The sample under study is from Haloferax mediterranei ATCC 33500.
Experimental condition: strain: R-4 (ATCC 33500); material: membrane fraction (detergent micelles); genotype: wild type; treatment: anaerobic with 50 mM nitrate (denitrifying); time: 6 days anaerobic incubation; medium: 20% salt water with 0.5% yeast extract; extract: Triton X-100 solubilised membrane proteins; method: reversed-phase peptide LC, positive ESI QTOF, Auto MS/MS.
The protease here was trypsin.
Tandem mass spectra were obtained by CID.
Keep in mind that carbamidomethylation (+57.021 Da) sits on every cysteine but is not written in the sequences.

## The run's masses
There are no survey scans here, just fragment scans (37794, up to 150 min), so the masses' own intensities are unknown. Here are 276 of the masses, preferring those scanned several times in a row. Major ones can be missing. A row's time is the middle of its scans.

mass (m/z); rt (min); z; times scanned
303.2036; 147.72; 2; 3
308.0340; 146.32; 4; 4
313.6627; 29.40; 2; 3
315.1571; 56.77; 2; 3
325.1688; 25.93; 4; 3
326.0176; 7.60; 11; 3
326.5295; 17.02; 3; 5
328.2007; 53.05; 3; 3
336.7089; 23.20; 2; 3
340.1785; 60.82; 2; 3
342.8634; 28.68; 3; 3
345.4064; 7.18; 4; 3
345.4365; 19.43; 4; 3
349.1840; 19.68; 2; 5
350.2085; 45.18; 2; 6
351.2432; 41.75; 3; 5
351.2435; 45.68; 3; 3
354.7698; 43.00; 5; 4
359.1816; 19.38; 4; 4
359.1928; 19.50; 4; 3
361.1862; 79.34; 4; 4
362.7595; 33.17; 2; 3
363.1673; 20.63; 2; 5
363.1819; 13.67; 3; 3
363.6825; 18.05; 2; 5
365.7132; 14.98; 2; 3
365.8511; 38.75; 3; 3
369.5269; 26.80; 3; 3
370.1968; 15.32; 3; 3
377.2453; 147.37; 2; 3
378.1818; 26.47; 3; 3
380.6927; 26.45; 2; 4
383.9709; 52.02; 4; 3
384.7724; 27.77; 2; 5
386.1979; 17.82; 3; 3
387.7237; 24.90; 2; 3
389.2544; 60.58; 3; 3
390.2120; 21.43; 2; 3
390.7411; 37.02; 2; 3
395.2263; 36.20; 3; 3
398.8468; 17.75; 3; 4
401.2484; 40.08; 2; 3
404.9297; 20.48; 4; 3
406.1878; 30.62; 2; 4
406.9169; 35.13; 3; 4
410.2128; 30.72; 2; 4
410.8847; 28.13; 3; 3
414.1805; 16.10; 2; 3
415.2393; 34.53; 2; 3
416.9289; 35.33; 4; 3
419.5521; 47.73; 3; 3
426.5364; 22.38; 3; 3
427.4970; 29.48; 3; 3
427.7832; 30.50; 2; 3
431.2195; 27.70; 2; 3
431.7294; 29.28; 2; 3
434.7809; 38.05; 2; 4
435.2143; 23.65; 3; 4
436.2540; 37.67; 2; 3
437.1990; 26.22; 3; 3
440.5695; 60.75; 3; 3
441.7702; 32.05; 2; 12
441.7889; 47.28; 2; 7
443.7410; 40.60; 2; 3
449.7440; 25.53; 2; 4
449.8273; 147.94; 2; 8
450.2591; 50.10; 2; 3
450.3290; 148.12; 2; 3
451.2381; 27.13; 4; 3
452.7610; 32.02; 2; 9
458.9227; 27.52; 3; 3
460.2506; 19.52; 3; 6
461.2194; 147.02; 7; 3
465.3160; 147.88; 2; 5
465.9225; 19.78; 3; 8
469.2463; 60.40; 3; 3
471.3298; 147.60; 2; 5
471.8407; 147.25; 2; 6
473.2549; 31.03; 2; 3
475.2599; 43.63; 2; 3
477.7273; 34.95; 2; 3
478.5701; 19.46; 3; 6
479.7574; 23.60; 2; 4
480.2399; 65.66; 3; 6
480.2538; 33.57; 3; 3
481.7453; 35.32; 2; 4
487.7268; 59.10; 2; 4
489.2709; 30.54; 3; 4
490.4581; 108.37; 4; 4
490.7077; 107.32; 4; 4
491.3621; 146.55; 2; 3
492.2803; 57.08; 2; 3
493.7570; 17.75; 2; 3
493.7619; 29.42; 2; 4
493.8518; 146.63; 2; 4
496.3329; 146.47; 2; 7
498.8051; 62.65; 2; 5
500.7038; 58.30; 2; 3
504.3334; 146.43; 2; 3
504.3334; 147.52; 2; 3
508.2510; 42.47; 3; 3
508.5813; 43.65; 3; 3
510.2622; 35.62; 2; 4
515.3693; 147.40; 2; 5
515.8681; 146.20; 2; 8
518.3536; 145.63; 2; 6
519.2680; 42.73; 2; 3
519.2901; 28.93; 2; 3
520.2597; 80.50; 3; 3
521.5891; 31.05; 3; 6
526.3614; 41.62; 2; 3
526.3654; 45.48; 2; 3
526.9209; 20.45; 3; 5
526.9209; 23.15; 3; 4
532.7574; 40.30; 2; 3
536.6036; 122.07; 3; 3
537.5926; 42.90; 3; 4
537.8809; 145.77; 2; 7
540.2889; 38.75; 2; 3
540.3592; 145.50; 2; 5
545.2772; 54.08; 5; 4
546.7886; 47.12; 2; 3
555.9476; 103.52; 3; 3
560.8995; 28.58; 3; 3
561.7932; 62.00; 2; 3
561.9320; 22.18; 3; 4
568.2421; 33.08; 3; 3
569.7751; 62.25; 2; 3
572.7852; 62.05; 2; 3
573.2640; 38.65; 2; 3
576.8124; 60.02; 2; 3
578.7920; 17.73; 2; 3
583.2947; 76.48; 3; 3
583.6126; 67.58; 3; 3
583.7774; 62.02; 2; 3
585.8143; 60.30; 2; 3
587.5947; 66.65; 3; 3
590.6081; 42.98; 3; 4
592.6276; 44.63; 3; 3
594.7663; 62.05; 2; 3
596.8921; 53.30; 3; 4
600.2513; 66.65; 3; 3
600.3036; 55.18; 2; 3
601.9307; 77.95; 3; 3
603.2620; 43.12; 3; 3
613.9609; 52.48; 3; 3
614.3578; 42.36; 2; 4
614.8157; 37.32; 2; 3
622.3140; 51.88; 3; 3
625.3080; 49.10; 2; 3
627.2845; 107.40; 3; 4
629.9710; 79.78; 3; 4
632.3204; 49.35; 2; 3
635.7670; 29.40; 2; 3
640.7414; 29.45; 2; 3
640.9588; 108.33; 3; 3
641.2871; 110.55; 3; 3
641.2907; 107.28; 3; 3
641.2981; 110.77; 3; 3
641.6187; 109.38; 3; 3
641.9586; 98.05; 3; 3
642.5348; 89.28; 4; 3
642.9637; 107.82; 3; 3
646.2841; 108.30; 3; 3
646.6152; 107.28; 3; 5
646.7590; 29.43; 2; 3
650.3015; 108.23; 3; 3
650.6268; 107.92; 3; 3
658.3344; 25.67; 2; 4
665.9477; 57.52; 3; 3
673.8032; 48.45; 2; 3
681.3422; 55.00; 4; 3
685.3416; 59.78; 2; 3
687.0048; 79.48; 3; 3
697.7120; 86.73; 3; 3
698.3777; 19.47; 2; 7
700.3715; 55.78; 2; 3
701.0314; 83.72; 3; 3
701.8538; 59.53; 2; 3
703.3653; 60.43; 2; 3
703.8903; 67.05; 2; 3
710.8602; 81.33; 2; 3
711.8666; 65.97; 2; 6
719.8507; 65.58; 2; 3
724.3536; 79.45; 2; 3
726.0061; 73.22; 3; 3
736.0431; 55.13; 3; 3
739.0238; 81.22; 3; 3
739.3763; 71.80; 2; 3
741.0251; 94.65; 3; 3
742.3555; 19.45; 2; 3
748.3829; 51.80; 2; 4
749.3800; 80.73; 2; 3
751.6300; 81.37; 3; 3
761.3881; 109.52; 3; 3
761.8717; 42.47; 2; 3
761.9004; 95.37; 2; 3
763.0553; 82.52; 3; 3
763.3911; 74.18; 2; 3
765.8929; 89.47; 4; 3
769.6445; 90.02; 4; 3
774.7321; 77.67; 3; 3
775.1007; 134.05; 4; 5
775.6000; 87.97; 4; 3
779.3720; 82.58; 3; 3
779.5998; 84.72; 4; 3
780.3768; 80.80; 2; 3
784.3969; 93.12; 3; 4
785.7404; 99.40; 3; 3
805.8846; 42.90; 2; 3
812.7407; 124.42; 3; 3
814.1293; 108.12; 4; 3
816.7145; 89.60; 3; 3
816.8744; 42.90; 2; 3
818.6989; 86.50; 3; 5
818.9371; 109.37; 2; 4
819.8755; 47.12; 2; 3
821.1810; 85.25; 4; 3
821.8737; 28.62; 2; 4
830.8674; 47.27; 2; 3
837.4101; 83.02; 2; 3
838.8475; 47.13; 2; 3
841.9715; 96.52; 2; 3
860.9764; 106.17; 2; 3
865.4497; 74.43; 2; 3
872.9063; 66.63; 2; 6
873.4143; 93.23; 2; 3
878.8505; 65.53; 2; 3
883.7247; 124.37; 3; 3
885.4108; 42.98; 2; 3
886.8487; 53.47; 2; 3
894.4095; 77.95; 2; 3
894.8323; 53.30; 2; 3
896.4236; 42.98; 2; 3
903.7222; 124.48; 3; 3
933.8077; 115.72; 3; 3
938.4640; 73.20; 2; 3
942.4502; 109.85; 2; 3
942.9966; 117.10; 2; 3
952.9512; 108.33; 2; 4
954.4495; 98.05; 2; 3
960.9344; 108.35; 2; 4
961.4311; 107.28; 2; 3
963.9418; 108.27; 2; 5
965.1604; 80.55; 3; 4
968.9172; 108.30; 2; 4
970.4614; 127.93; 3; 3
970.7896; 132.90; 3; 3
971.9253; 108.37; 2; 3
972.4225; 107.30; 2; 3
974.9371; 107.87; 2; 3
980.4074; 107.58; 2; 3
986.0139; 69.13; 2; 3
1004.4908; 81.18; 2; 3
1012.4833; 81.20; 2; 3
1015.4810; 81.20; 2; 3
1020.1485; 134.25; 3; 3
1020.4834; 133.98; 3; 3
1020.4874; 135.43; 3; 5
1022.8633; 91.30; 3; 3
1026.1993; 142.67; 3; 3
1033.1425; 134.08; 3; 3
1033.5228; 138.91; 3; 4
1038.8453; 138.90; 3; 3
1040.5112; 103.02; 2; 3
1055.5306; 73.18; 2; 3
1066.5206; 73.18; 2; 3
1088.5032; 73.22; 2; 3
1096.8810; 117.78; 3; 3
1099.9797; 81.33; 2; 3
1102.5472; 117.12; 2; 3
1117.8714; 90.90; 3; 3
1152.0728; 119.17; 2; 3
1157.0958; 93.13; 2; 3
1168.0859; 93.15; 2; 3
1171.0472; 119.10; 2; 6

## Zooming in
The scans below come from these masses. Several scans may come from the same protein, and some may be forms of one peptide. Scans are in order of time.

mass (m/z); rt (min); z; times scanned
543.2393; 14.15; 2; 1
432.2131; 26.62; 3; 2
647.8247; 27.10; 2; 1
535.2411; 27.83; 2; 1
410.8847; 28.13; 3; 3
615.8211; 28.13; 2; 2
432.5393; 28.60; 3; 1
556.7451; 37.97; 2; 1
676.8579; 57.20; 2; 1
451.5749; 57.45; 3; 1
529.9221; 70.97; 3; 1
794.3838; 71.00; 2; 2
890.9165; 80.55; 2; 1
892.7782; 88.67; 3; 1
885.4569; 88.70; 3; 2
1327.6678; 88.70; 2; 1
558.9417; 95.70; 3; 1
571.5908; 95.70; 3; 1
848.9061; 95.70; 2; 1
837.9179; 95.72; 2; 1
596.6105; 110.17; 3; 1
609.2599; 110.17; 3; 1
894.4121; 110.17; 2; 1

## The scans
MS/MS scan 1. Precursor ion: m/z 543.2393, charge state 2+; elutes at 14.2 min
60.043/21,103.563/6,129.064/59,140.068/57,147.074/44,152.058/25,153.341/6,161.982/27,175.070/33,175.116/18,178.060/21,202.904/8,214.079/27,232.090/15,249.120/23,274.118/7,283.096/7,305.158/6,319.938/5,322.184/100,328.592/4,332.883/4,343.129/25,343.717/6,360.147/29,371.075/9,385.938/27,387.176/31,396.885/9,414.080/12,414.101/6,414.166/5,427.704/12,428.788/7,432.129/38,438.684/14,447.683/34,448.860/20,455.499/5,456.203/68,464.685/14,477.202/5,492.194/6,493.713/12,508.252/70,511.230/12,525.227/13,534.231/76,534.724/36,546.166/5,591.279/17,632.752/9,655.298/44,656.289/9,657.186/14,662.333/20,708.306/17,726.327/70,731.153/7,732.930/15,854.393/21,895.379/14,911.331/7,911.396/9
Assigned peaks:
  175.116 y1
  322.184 y2
  508.252 y4
  655.298 y5
  726.327 y6
  854.393 y7
  911.396 y8
  456.203 y8^2
  175.070 b2
  232.090 b3
  360.147 b4
  305.158 y2-17
  591.279 y5-64
  708.306 y6-18
  447.683 y8-17^2
  214.079 b3-18
  343.129 b4-17
  414.166 b5-17
  147.074 a2
  534.231 precursor-18^2
  534.724 precursor-17^2
Sequence: SSGQAM[Oxidation]GEFR
How sure: confident
Lower-ranked matches: nothing close
Source protein: Sec-independent protein translocase protein TatA (tatA, I3R3D3)

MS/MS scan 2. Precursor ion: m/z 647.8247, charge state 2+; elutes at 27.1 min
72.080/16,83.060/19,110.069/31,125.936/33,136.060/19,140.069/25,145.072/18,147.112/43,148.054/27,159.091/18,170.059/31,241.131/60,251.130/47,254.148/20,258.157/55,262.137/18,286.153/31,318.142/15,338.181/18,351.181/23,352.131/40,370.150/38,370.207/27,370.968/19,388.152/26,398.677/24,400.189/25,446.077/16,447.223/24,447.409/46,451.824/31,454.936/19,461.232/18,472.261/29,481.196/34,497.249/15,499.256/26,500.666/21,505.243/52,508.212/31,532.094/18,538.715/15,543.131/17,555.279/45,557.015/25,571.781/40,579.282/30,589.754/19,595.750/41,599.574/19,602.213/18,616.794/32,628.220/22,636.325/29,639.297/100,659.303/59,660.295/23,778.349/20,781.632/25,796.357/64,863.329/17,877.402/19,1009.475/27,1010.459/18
Assigned peaks:
  147.112 y1
  447.223 y4
  659.303 y6
  796.357 y7
  398.677 y7^2
  1009.475 y9
  505.243 y9^2
  286.153 b2
  636.325 b5
  778.349 y7-18
  877.402 y8-18
  258.157 a2
  639.297 precursor-17^2
  72.080 immonium V
  110.069 immonium H
  159.091 immonium W
Sequence: WVNVHPDNGEK
How sure: fairly confident
Lower-ranked matches: nothing close
Source protein: Alanine dehydrogenase (ocd1, I3R1P5)

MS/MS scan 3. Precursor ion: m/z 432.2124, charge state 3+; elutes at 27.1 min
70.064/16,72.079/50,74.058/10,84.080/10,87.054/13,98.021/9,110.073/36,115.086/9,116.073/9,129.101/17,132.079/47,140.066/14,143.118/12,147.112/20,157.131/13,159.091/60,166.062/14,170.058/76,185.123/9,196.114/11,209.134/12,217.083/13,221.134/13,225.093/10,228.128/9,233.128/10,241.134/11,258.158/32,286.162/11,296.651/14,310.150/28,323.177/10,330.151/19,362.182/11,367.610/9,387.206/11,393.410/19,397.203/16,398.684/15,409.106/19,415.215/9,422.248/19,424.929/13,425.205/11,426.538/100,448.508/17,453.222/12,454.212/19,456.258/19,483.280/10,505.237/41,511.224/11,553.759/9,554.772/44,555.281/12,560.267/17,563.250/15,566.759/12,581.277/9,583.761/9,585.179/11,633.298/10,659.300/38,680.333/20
Same neutral mass as scan 2, in a different charge state and at about the same time. Recurring here: that scan's y1, y6, y7^2 and y9^2.
Assigned peaks:
  147.112 y1
  659.300 y6
  330.151 y6^2
  398.684 y7^2
  505.237 y9^2
  554.772 y10^2
  129.101 y1-18
  310.150 b5-17^2
  258.158 a2
  426.538 precursor-17^3
  70.064 immonium P
  72.079 immonium V
  84.080 immonium K-17
  87.054 immonium N
  110.073 immonium H
  159.091 immonium W
Sequence: WVNVHPDNGEK
How sure: confident
Lower-ranked matches: nothing close
Source protein: Alanine dehydrogenase (ocd1, I3R1P5)

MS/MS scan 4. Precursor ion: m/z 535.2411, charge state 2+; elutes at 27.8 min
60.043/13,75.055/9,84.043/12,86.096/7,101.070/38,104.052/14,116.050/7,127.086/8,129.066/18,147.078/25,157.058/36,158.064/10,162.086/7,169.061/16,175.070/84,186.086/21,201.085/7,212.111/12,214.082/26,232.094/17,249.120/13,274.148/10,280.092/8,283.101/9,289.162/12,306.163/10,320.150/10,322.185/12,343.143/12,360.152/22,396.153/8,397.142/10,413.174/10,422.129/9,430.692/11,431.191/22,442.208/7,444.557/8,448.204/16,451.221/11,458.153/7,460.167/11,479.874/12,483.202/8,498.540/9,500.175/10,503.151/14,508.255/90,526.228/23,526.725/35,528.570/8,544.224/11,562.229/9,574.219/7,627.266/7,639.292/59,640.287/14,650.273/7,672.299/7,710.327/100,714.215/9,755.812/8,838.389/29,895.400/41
Against scan 1, the neutral mass is about 16.00 Da lighter. Shared peaks include that scan's b2, b3, b4, y2 and y4. Shifted by that mass, divided by the ion's charge: scan 1's y5 to 639.292, y6 to 710.327, y7 to 838.389, y8 to 895.400, y8^2 to 448.204.
Assigned peaks:
  322.185 y2
  451.221 y3
  508.255 y4
  639.292 y5
  320.150 y5^2
  710.327 y6
  838.389 y7
  895.400 y8
  448.204 y8^2
  175.070 b2
  232.094 b3
  360.152 b4
  431.191 b5
  562.229 b6
  483.202 y9-17^2
  157.058 b2-18
  214.082 b3-18
  413.174 b5-18
  544.224 b6-18
  147.078 a2
  526.228 precursor-18^2
  526.725 precursor-17^2
  186.086 GQ internal
  101.070 immonium Q
  104.052 immonium M
Sequence: SSGQAMGEFR
How sure: confident
Lower-ranked matches: nothing close
Source protein: Sec-independent protein translocase protein TatA (tatA, I3R3D3)

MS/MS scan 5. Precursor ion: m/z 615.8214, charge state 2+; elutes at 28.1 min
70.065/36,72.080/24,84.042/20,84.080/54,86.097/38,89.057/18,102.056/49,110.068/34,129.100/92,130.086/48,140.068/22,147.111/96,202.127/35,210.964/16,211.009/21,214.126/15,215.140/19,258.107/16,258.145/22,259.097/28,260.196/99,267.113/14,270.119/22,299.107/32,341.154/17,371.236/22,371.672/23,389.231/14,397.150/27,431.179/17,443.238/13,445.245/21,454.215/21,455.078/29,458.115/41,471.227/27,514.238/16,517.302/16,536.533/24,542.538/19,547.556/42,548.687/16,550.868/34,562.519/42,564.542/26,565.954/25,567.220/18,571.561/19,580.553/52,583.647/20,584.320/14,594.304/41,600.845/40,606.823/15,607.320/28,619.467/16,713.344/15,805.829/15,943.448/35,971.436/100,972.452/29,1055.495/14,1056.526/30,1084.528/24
Assigned peaks:
  147.111 y1
  260.196 y2
  389.231 y3
  214.126 b2
  471.227 b4
  584.320 b5
  713.344 b6
  971.436 b8
  1084.528 b9
  129.100 y1-18
  130.086 y1-17
  371.236 y3-18
  1056.526 a9
  606.823 precursor-18^2
  84.080 immonium K-17
  86.097 immonium L/I
Sequence: GRQEIEEELK
How sure: confident
Lower-ranked matches: nothing close
Source protein: Sec-independent protein translocase protein TatA (tatA, I3R3D3)

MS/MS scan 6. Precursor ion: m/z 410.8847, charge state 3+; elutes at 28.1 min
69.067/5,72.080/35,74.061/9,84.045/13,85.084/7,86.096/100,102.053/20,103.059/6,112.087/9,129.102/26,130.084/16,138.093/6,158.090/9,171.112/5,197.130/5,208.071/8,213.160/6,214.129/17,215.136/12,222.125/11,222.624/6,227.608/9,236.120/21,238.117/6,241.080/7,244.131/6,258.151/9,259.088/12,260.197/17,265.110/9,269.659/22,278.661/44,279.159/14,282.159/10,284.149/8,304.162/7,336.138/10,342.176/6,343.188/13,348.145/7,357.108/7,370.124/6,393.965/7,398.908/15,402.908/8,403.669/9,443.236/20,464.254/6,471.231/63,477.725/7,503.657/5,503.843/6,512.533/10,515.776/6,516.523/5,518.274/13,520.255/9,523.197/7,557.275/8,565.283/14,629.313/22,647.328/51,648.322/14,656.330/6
The same neutral mass as scan 5, at another charge and at about the same time. Shared peaks include scan 5's b2, b4 and y2.
Assigned peaks:
  74.061 y1^2
  260.197 y2
  518.274 y4
  647.328 y5
  214.129 b2
  471.231 b4
  236.120 b4^2
  129.102 y1-18
  629.313 y5-18
  227.608 b4-17^2
  284.149 b5-17^2
  443.236 a4
  84.045 immonium E-18
  86.096 immonium L/I
  112.087 immonium R-17
Sequence: GRQEIEEELK
How sure: confident
Lower-ranked matches: nothing close
Source protein: Sec-independent protein translocase protein TatA (tatA, I3R3D3)

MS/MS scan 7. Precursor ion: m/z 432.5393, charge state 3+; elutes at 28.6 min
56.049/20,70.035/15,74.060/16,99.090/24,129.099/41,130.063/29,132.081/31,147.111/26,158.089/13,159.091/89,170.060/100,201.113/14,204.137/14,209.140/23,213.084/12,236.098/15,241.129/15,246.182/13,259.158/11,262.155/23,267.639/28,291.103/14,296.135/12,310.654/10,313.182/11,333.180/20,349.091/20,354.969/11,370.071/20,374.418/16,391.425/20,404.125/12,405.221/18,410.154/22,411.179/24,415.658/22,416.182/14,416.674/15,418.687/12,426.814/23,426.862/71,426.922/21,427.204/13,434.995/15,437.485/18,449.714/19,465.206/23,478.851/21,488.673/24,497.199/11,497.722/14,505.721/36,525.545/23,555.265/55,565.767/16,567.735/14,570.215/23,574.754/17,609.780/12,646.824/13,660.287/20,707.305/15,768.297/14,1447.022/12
Against scan 3, this peptide measures about 0.98 Da heavier. Shared peaks include that scan's y1. Moved by the same mass, divided by the ion's charge: that scan's y6 to 660.287, y9^2 to 505.721, y10^2 to 555.265.
Assigned peaks:
  147.111 y1
  74.060 y1^2
  333.180 y3
  660.287 y6
  505.721 y9^2
  555.265 y10^2
  158.089 y3-18^2
  426.862 precursor-17^3
  159.091 immonium W
Sequence: WVNVHPDN[Deamidated]GEK
How sure: fairly confident
Lower-ranked matches: nothing close
Source protein: Alanine dehydrogenase (ocd1, I3R1P5)

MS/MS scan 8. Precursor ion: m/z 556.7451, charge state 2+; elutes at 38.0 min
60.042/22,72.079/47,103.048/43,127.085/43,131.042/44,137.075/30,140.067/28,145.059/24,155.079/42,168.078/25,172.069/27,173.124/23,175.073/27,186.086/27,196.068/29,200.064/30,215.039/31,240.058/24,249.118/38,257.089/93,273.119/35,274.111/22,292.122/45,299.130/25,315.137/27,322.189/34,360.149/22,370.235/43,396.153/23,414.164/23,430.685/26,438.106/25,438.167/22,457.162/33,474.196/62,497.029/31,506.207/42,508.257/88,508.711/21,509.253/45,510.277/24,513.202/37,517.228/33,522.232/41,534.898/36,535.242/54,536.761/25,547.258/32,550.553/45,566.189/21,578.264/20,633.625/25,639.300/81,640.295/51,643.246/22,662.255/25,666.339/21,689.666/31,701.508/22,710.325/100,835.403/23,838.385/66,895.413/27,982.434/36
Relative to scan 4, this peptide measures about 43.01 Da heavier. The peaks in common include scan 4's y2, y4, y5, y6, y7 and y8. Shifted by that mass: that scan's b5 to 474.196.
Assigned peaks:
  322.189 y2
  508.257 y4
  639.300 y5
  710.325 y6
  838.385 y7
  895.413 y8
  982.434 y9
  474.196 b5
  662.255 b7
  200.064 b2-18
  257.089 b3-18
  457.162 b5-17
  103.048 a1
  273.119 SGQ internal
Sequence: [Carbamyl]-SSGQAMGEFR
How sure: fairly confident
Lower-ranked matches: nothing close
Source protein: Sec-independent protein translocase protein TatA (tatA, I3R3D3)

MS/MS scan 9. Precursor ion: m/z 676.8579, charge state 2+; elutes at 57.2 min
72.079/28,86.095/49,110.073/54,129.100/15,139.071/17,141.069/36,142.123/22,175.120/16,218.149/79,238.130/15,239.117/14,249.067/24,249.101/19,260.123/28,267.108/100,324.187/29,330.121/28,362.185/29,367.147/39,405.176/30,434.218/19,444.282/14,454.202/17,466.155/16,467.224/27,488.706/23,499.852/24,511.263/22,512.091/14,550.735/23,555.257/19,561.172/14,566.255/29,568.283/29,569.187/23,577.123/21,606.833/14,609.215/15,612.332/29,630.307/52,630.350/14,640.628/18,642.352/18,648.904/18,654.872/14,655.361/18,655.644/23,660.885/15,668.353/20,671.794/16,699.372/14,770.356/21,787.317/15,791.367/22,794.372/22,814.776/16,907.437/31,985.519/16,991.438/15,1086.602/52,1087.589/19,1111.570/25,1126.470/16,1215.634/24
Assigned peaks:
  218.149 y2
  1086.602 y10
  1215.634 y11
  267.108 b2
  566.255 b5
  794.372 b7
  568.283 b10^2
  249.101 b2-18
  362.185 b3-18
  72.079 immonium V
  86.095 immonium L/I
  110.073 immonium H
Sequence: HELADEVLLDAK
How sure: confident
Lower-ranked matches: nothing close
Source protein: Alanine dehydrogenase (ocd1, I3R1P5)

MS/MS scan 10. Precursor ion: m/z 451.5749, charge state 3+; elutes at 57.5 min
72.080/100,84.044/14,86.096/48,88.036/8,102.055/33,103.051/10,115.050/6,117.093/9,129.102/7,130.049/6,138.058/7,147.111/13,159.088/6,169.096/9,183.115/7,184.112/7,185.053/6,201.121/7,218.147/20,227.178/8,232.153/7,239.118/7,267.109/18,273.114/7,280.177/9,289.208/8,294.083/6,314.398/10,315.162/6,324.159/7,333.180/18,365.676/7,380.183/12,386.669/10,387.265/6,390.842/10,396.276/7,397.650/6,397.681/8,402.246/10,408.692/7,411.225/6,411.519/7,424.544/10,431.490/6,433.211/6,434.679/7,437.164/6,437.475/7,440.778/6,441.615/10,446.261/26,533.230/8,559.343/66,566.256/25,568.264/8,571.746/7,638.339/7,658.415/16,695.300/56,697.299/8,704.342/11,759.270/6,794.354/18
Same neutral mass as scan 9, in a different charge state and at about the same time. The peaks in common include scan 9's b2, b5, b7 and y2.
Assigned peaks:
  147.111 y1
  218.147 y2
  333.180 y3
  446.261 y4
  559.343 y5
  280.177 y5^2
  658.415 y6
  267.109 b2
  566.256 b5
  695.300 b6
  794.354 b7
  397.681 b7^2
  129.102 y1-18
  201.121 y2-17
  315.162 y3-18
  433.211 b4-18
  239.118 a2
  72.080 immonium V
  84.044 immonium E-18
  86.096 immonium L/I
  102.055 immonium E
Sequence: HELADEVLLDAK
How sure: confident
Lower-ranked matches: nothing close
Source protein: Alanine dehydrogenase (ocd1, I3R1P5)

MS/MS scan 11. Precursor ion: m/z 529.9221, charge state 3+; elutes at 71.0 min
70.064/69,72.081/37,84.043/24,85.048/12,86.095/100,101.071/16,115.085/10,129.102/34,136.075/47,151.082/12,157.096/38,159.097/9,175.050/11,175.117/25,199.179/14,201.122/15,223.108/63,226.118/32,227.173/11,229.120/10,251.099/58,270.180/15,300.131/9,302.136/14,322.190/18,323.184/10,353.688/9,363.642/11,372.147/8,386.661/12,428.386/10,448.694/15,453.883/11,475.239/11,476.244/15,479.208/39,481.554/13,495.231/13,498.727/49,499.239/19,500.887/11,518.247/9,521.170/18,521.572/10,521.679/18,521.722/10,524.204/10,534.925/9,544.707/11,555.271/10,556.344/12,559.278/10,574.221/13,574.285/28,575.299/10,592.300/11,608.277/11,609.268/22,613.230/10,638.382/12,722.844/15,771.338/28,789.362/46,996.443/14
Assigned peaks:
  175.117 y1
  322.190 y2
  608.277 y5
  771.338 y6
  996.443 y8
  498.727 y8^2
  555.271 y9^2
  251.099 b2
  479.208 b4
  592.300 b5
  574.285 b5-18
  223.108 a2
  226.118 PQ internal
  70.064 immonium P
  84.043 immonium Q-17
  86.095 immonium L/I
  101.071 immonium Q
  136.075 immonium Y
Sequence: SYIDLPQYNGDFR
How sure: confident
Lower-ranked matches: nothing close
Source protein: Alanine dehydrogenase (ocd1, I3R1P5)

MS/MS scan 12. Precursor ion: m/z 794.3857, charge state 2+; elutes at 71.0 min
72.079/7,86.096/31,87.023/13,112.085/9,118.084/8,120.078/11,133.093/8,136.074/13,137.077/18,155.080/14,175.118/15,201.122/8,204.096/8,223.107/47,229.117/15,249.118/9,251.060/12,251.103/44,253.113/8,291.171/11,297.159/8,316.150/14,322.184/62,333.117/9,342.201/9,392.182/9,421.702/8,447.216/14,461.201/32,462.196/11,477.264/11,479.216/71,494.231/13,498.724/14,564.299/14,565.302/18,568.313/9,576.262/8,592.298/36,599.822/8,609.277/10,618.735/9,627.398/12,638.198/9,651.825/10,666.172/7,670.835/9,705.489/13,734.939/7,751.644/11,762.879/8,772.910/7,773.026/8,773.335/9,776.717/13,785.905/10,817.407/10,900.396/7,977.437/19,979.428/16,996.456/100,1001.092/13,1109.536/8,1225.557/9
The same neutral mass as scan 11, in a different charge state and at about the same time. The peaks in common include scan 11's b2, b4, b5, y1, y2, y8 and y8^2.
Assigned peaks:
  175.118 y1
  322.184 y2
  494.231 y4
  996.456 y8
  498.724 y8^2
  1109.536 y9
  251.103 b2
  479.216 b4
  592.298 b5
  817.407 b7
  979.428 y8-17
  461.201 b4-18
  223.107 a2
  564.299 a5
  201.122 ID-28 internal
  229.117 ID internal
  342.201 IDL internal
  392.182 YID internal
  86.096 immonium L/I
  120.078 immonium F
  136.074 immonium Y
Sequence: SYIDLPQYNGDFR
How sure: fairly confident
Lower-ranked matches: nothing close
Source protein: Alanine dehydrogenase (ocd1, I3R1P5)

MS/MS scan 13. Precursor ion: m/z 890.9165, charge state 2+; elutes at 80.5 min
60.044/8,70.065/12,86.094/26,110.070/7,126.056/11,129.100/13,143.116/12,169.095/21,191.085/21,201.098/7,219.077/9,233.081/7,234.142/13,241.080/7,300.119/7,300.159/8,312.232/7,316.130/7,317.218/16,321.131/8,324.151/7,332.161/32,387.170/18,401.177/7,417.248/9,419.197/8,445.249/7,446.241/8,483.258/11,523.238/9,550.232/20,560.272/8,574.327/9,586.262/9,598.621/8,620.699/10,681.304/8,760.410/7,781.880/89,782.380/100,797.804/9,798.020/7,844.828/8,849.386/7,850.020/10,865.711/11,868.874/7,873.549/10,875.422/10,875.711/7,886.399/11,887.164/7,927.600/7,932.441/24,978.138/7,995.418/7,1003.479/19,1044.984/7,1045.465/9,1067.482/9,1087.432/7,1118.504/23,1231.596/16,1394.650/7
Assigned peaks:
  317.218 y3
  574.327 y6
  760.410 y7
  875.422 y8
  932.441 y9
  1003.479 y10
  1118.504 y11
  1231.596 y12
  1394.650 y13
  781.880 y15^2
  219.077 b2
  316.130 b3
  387.170 b4
  550.232 b5
  849.386 b8
  60.044 a1
  191.085 a2
  169.095 PA internal
  332.161 PAY internal
  560.272 PAYLD internal
  70.065 immonium P
  86.094 immonium L/I
  782.380 y15^2 M+1
Sequence: SMPAYLDAGDWDAAGIK
How sure: confident
Lower-ranked matches: nothing close
Source protein: Alanine dehydrogenase (ocd1, I3R1P5)

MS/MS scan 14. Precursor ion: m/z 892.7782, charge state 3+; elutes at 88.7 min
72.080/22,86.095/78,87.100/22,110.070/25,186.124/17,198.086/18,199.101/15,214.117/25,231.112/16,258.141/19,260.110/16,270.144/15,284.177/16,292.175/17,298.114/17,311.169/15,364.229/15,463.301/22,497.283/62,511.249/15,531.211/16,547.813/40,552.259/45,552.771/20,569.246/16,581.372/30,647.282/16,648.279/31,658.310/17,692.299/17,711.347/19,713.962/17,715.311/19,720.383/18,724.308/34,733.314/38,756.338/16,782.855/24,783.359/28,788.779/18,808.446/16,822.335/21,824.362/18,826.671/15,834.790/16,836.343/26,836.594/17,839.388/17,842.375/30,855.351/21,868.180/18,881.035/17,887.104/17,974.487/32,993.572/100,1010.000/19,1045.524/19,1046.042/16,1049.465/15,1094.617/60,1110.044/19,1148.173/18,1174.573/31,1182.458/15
Assigned peaks:
  186.124 y3^2
  581.372 y5
  993.572 y9
  497.283 y9^2
  1094.617 y10
  547.813 y10^2
  974.487 y18^2
  1010.000 y19^2
  1045.524 y20^2
  1110.044 y21^2
  1174.573 y22^2
  658.310 b7
  1182.458 b12
  198.086 b3-18
  311.169 b4-18
  569.246 b6-18
  887.104 precursor-17^3
  258.141 GSI internal
  72.080 immonium V
  86.095 immonium L/I
Sequence: AGSIEEAAGCDVLSTVTPVESPIVPR plus a sodium ion in place of a proton (+21.982 Da), site not determined
How sure: tentative
Lower-ranked matches: nothing close
Source protein: Alanine dehydrogenase (ocd1, I3R1P5), if the peptide is right

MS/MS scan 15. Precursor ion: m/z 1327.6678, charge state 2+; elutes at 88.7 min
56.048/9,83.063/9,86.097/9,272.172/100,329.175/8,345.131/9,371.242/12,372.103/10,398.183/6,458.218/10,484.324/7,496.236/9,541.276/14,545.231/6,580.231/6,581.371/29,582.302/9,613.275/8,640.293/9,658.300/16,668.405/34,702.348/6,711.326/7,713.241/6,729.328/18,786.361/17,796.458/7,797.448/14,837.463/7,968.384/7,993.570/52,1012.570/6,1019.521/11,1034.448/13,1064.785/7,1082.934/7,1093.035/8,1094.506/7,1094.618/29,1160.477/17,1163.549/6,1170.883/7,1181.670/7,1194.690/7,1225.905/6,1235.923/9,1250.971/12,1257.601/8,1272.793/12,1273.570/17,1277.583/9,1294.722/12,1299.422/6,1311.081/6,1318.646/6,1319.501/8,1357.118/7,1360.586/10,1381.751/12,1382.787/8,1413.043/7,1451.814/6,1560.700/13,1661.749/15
Assigned peaks:
  272.172 y2
  371.242 y3
  484.324 y4
  581.371 y5
  668.405 y6
  797.448 y7
  993.570 y9
  1094.618 y10
  1294.722 y12
  1381.751 y13
  329.175 b4
  458.218 b5
  658.300 b7
  729.328 b8
  786.361 b9
  1160.477 b12
  1273.570 b13
  1360.586 b14
  1560.700 b16
  1661.749 b17
  640.293 b7-18
  711.326 b8-18
  1318.646 precursor-18^2
  86.097 immonium L/I
Sequence: AGSIEEAAGCDVLSTVTPVESPIVPR
How sure: confident
Lower-ranked matches: nothing close
Source protein: Alanine dehydrogenase (ocd1, I3R1P5)

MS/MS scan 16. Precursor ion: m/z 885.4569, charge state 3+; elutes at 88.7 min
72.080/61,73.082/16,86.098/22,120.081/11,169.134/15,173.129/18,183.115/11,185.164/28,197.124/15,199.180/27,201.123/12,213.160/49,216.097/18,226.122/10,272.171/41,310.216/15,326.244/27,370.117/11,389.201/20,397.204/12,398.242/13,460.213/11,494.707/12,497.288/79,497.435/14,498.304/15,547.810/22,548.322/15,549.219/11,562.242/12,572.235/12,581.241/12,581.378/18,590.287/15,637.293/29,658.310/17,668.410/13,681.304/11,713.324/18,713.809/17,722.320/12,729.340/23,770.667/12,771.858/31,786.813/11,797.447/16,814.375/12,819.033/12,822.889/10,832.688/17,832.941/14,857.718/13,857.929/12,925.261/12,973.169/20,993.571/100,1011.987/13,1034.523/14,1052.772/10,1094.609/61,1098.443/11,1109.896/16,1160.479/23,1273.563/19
Same neutral mass as scan 15, at another charge and at about the same time. The peaks in common include that scan's b12, b13, y2, y5, y6, y7, y9 and y10.
Assigned peaks:
  272.171 y2
  581.378 y5
  668.410 y6
  797.447 y7
  993.571 y9
  497.288 y9^2
  1094.609 y10
  547.810 y10^2
  1034.523 y20^2
  216.097 b3
  658.310 b7
  729.340 b8
  1160.479 b12
  1273.563 b13
  173.129 SI-28 internal
  185.164 VL-28 internal
  201.123 SI internal
  213.160 VL internal
  389.201 STVT internal
  72.080 immonium V
  86.098 immonium L/I
Sequence: AGSIEEAAGCDVLSTVTPVESPIVPR
How sure: fairly confident
Lower-ranked matches: nothing close
Source protein: Alanine dehydrogenase (ocd1, I3R1P5)

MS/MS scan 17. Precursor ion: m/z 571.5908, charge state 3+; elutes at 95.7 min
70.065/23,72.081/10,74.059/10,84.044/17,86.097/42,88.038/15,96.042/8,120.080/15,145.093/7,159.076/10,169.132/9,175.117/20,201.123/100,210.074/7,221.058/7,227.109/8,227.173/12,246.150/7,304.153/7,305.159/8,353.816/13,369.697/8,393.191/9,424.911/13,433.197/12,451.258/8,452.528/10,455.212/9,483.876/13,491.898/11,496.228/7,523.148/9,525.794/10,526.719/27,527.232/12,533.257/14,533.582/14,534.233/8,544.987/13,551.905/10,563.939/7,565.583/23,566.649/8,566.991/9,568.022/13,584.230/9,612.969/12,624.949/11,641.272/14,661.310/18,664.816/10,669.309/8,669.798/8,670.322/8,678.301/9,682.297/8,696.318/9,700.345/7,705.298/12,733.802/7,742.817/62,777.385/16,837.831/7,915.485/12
Assigned peaks:
  175.117 y1
  304.153 y2
  433.197 y3
  661.310 y5
  678.301 y11^2
  742.817 y12^2
  733.802 y12-18^2
  88.038 a1
  201.123 a2
  565.583 precursor-18^3
  72.081 immonium V
  84.044 immonium E-18
  86.097 immonium L/I
Sequence: DIEEVIISDLDEER with a calcium ion in place of two protons (+37.947 Da) (unlocalised)
How sure: doubtful
Lower-ranked matches: nothing close
Source protein: Alanine dehydrogenase (ocd1, I3R1P5), if the peptide is right

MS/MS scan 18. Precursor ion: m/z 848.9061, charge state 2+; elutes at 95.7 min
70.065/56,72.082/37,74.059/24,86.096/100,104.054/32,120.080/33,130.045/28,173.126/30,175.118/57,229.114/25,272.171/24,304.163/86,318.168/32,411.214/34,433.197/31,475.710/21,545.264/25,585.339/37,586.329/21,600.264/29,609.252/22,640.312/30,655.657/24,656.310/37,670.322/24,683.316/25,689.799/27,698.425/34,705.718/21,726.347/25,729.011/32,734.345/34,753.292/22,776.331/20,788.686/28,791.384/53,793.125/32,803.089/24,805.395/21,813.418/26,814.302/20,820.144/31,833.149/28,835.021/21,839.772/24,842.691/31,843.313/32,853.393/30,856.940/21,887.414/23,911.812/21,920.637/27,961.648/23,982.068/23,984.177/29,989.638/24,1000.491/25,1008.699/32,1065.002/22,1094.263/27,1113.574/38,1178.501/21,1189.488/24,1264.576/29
Assigned peaks: -
Sequence: no reliable match

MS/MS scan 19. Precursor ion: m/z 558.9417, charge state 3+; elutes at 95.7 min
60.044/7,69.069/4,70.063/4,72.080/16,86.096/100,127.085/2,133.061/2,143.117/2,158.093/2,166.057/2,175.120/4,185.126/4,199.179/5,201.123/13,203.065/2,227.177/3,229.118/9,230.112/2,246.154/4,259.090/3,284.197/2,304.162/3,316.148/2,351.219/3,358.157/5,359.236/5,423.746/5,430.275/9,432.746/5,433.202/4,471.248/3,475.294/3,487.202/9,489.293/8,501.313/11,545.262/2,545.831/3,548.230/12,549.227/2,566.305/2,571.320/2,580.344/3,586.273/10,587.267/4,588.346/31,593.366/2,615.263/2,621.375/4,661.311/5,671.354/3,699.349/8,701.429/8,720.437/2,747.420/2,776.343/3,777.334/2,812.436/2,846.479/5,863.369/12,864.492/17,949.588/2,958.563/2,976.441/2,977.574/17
Assigned peaks:
  175.120 y1
  304.162 y2
  433.202 y3
  548.230 y4
  661.311 y5
  776.343 y6
  863.369 y7
  976.441 y8
  229.118 b2
  358.157 b3
  487.202 b4
  586.273 b5
  699.349 b6
  812.436 b7
  158.093 y1-17
  201.123 a2
  671.354 a6
  199.179 II-28 internal
  203.065 SD internal
  227.177 II internal
  259.090 EE internal
  316.148 ISD internal
  60.044 immonium S
  72.080 immonium V
  86.096 immonium L/I
Sequence: DIEEVIISDLDEER
How sure: confident
Lower-ranked matches: nothing close
Source protein: Alanine dehydrogenase (ocd1, I3R1P5)

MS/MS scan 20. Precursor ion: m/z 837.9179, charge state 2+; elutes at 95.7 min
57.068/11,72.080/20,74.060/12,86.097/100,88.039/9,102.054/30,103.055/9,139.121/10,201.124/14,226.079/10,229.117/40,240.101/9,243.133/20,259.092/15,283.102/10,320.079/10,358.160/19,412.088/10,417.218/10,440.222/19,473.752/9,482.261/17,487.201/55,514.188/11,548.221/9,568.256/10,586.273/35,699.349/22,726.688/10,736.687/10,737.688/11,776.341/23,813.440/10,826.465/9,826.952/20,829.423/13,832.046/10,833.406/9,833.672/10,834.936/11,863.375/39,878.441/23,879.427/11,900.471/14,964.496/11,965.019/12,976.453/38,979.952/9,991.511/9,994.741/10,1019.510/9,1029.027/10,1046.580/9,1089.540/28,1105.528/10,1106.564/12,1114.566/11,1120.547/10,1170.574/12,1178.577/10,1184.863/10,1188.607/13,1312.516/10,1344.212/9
The same neutral mass as scan 19, in a different charge state and at about the same time. The peaks in common include that scan's b3, b4, b5, b6, y4, y6, y7 and y8.
Assigned peaks:
  548.221 y4
  776.341 y6
  863.375 y7
  976.453 y8
  1089.540 y9
  1188.607 y10
  229.117 b2
  358.160 b3
  487.201 b4
  586.273 b5
  699.349 b6
  568.256 b5-18
  88.039 a1
  201.124 a2
  243.133 IE internal
  259.092 EE internal
  72.080 immonium V
  86.097 immonium L/I
  102.054 immonium E
Sequence: DIEEVIISDLDEER
How sure: fairly confident
Lower-ranked matches: nothing close
Source protein: Alanine dehydrogenase (ocd1, I3R1P5)

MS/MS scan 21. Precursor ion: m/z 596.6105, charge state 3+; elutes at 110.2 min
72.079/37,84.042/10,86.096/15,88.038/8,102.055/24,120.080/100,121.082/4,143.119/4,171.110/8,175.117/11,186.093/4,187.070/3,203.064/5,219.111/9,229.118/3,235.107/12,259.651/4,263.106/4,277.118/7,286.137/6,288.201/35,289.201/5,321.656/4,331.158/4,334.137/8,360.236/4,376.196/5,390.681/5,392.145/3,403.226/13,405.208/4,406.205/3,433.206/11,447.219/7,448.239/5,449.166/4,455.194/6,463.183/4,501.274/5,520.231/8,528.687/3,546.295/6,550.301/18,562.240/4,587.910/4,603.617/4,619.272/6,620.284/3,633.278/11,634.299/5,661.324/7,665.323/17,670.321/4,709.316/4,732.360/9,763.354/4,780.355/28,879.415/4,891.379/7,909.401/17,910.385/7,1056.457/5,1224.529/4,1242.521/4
Assigned peaks:
  175.117 y1
  288.201 y2
  403.226 y3
  550.301 y4
  665.323 y5
  780.355 y6
  390.681 y6^2
  909.401 y7
  455.194 y7^2
  1056.457 y8
  1242.521 y10
  171.110 b2
  286.137 b3
  433.206 b4
  546.295 b5
  661.324 b6
  732.360 b7
  879.415 b8
  891.379 y7-18
  520.231 y8-17^2
  1224.529 y10-18
  143.119 a2
  405.208 a4
  187.070 AD internal
  219.111 AF internal
  229.118 ID internal
  277.118 FE internal
  334.137 ADF internal
  392.145 FED internal
  447.219 ADFI internal
  463.183 DAFE internal
  72.079 immonium V
  86.096 immonium L/I
  88.038 immonium D
  102.055 immonium E
  120.080 immonium F
  121.082 immonium F M+1
Sequence: VADFIDAFEDDFDIR
How sure: confident
Lower-ranked matches: nothing close
Source protein: Alanine dehydrogenase (ocd1, I3R1P5)

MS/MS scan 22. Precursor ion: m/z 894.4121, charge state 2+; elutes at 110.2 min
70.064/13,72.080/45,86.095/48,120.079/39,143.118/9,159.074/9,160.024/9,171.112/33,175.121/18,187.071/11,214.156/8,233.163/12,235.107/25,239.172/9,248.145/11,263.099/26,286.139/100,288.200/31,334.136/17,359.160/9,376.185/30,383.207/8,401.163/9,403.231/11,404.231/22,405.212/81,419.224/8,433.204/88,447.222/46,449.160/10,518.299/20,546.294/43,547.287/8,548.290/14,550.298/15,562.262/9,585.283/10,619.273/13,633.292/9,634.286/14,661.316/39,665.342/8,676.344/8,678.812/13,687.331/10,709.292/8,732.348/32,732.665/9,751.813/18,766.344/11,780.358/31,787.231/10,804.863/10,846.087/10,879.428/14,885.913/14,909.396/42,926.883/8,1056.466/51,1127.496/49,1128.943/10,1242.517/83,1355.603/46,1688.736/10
Same neutral mass as scan 21, in a different charge state and at about the same time. Recurring here: that scan's y1, y2, y3, y4, y6, y7, y8 and y10.
Assigned peaks:
  175.121 y1
  288.200 y2
  403.231 y3
  550.298 y4
  780.358 y6
  909.396 y7
  1056.466 y8
  1127.496 y9
  1242.517 y10
  1355.603 y11
  1688.736 y14
  171.112 b2
  286.139 b3
  433.204 b4
  546.294 b5
  661.316 b6
  732.348 b7
  879.428 b8
  143.118 a2
  405.212 a4
  518.299 a5
  885.913 precursor-17^2
  159.074 AD-28 internal
  187.071 AD internal
  334.136 ADF internal
  376.185 DFI internal
  447.222 ADFI internal
  72.080 immonium V
  86.095 immonium L/I
  120.079 immonium F
Sequence: VADFIDAFEDDFDIR
How sure: confident
Lower-ranked matches: nothing close
Source protein: Alanine dehydrogenase (ocd1, I3R1P5)

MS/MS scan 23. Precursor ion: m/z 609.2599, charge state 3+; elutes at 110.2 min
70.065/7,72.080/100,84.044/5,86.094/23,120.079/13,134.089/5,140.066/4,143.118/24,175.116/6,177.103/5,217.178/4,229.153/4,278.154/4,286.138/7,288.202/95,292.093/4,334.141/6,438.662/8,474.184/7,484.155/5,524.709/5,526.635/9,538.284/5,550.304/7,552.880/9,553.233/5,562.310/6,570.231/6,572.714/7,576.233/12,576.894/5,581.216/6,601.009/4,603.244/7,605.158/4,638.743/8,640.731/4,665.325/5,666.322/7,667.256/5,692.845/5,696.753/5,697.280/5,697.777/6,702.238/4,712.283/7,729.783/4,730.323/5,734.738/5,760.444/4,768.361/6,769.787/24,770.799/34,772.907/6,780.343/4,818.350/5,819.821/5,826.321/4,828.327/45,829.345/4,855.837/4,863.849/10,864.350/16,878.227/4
Compared with scan 21, the neutral mass is about 37.95 Da heavier. The peaks in common include that scan's b3, y1, y2, y4, y5 and y6.
Assigned peaks:
  175.116 y1
  288.202 y2
  550.304 y4
  665.325 y5
  780.343 y6
  474.184 y7^2
  640.731 y10^2
  697.280 y11^2
  828.327 y13^2
  863.849 y14^2
  576.233 y14^3
  286.138 b3
  819.821 y13-17^2
  143.118 a2
  603.244 precursor-18^3
  334.141 ADF internal
  72.080 immonium V
  86.094 immonium L/I
  120.079 immonium F
  697.777 y11^2 M+1
  864.350 y14^2 M+1
Sequence: VADFIDAFEDDFDIR with a calcium ion in place of two protons (+37.947 Da); the site is not settled
How sure: fairly confident
Lower-ranked matches: nothing close
Source protein: Alanine dehydrogenase (ocd1, I3R1P5)

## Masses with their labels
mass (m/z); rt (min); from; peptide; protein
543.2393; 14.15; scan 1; SSGQAM[Oxidation]GEFR; tatA
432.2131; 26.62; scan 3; WVNVHPDNGEK; ocd1
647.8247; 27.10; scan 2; WVNVHPDNGEK; ocd1
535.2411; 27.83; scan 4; SSGQAMGEFR; tatA
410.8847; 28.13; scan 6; GRQEIEEELK; tatA
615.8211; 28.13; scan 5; GRQEIEEELK; tatA
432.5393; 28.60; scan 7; WVNVHPDN[Deamidated]GEK; ocd1
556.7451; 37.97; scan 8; [Carbamyl]-SSGQAMGEFR; tatA
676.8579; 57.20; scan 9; HELADEVLLDAK; ocd1
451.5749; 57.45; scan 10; HELADEVLLDAK; ocd1
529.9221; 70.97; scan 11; SYIDLPQYNGDFR; ocd1
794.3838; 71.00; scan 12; SYIDLPQYNGDFR; ocd1
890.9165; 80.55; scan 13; SMPAYLDAGDWDAAGIK; ocd1
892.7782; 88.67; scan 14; AGSIEEAAGCDVLSTVTPVESPIVPR + a sodium ion in place of a proton (+21.982 Da) (site open) (only a guess); ocd1, if the peptide is right
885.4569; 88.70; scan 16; AGSIEEAAGCDVLSTVTPVESPIVPR; ocd1
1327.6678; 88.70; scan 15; AGSIEEAAGCDVLSTVTPVESPIVPR; ocd1
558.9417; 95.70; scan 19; DIEEVIISDLDEER; ocd1
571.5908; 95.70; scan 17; DIEEVIISDLDEER, carrying a calcium ion in place of two protons (+37.947 Da) at an undetermined site (only a guess); ocd1, if the peptide is right
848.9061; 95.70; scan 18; no label; -
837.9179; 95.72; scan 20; DIEEVIISDLDEER; ocd1
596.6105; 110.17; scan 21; VADFIDAFEDDFDIR; ocd1
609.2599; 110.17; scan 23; VADFIDAFEDDFDIR + a calcium ion in place of two protons (+37.947 Da) (site open); ocd1
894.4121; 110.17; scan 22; VADFIDAFEDDFDIR; ocd1

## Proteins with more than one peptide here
- Scans 1, 4, 5, 6 and 8: 2 peptides of Sec-independent protein translocase protein TatA (tatA, I3R3D3). These scans cover residues 39-48 and 50-59 of its 95 residues.
- Scans 2, 3, 7, 9, 10, 11, 12, 13, 15, 16, 19, 20, 21, 22 and 23: 7 peptides of Alanine dehydrogenase (ocd1, I3R1P5). These scans cover residues 43-83, 157-211 and 231-242 of its 332 residues. Scans 14 and 17 may belong here too.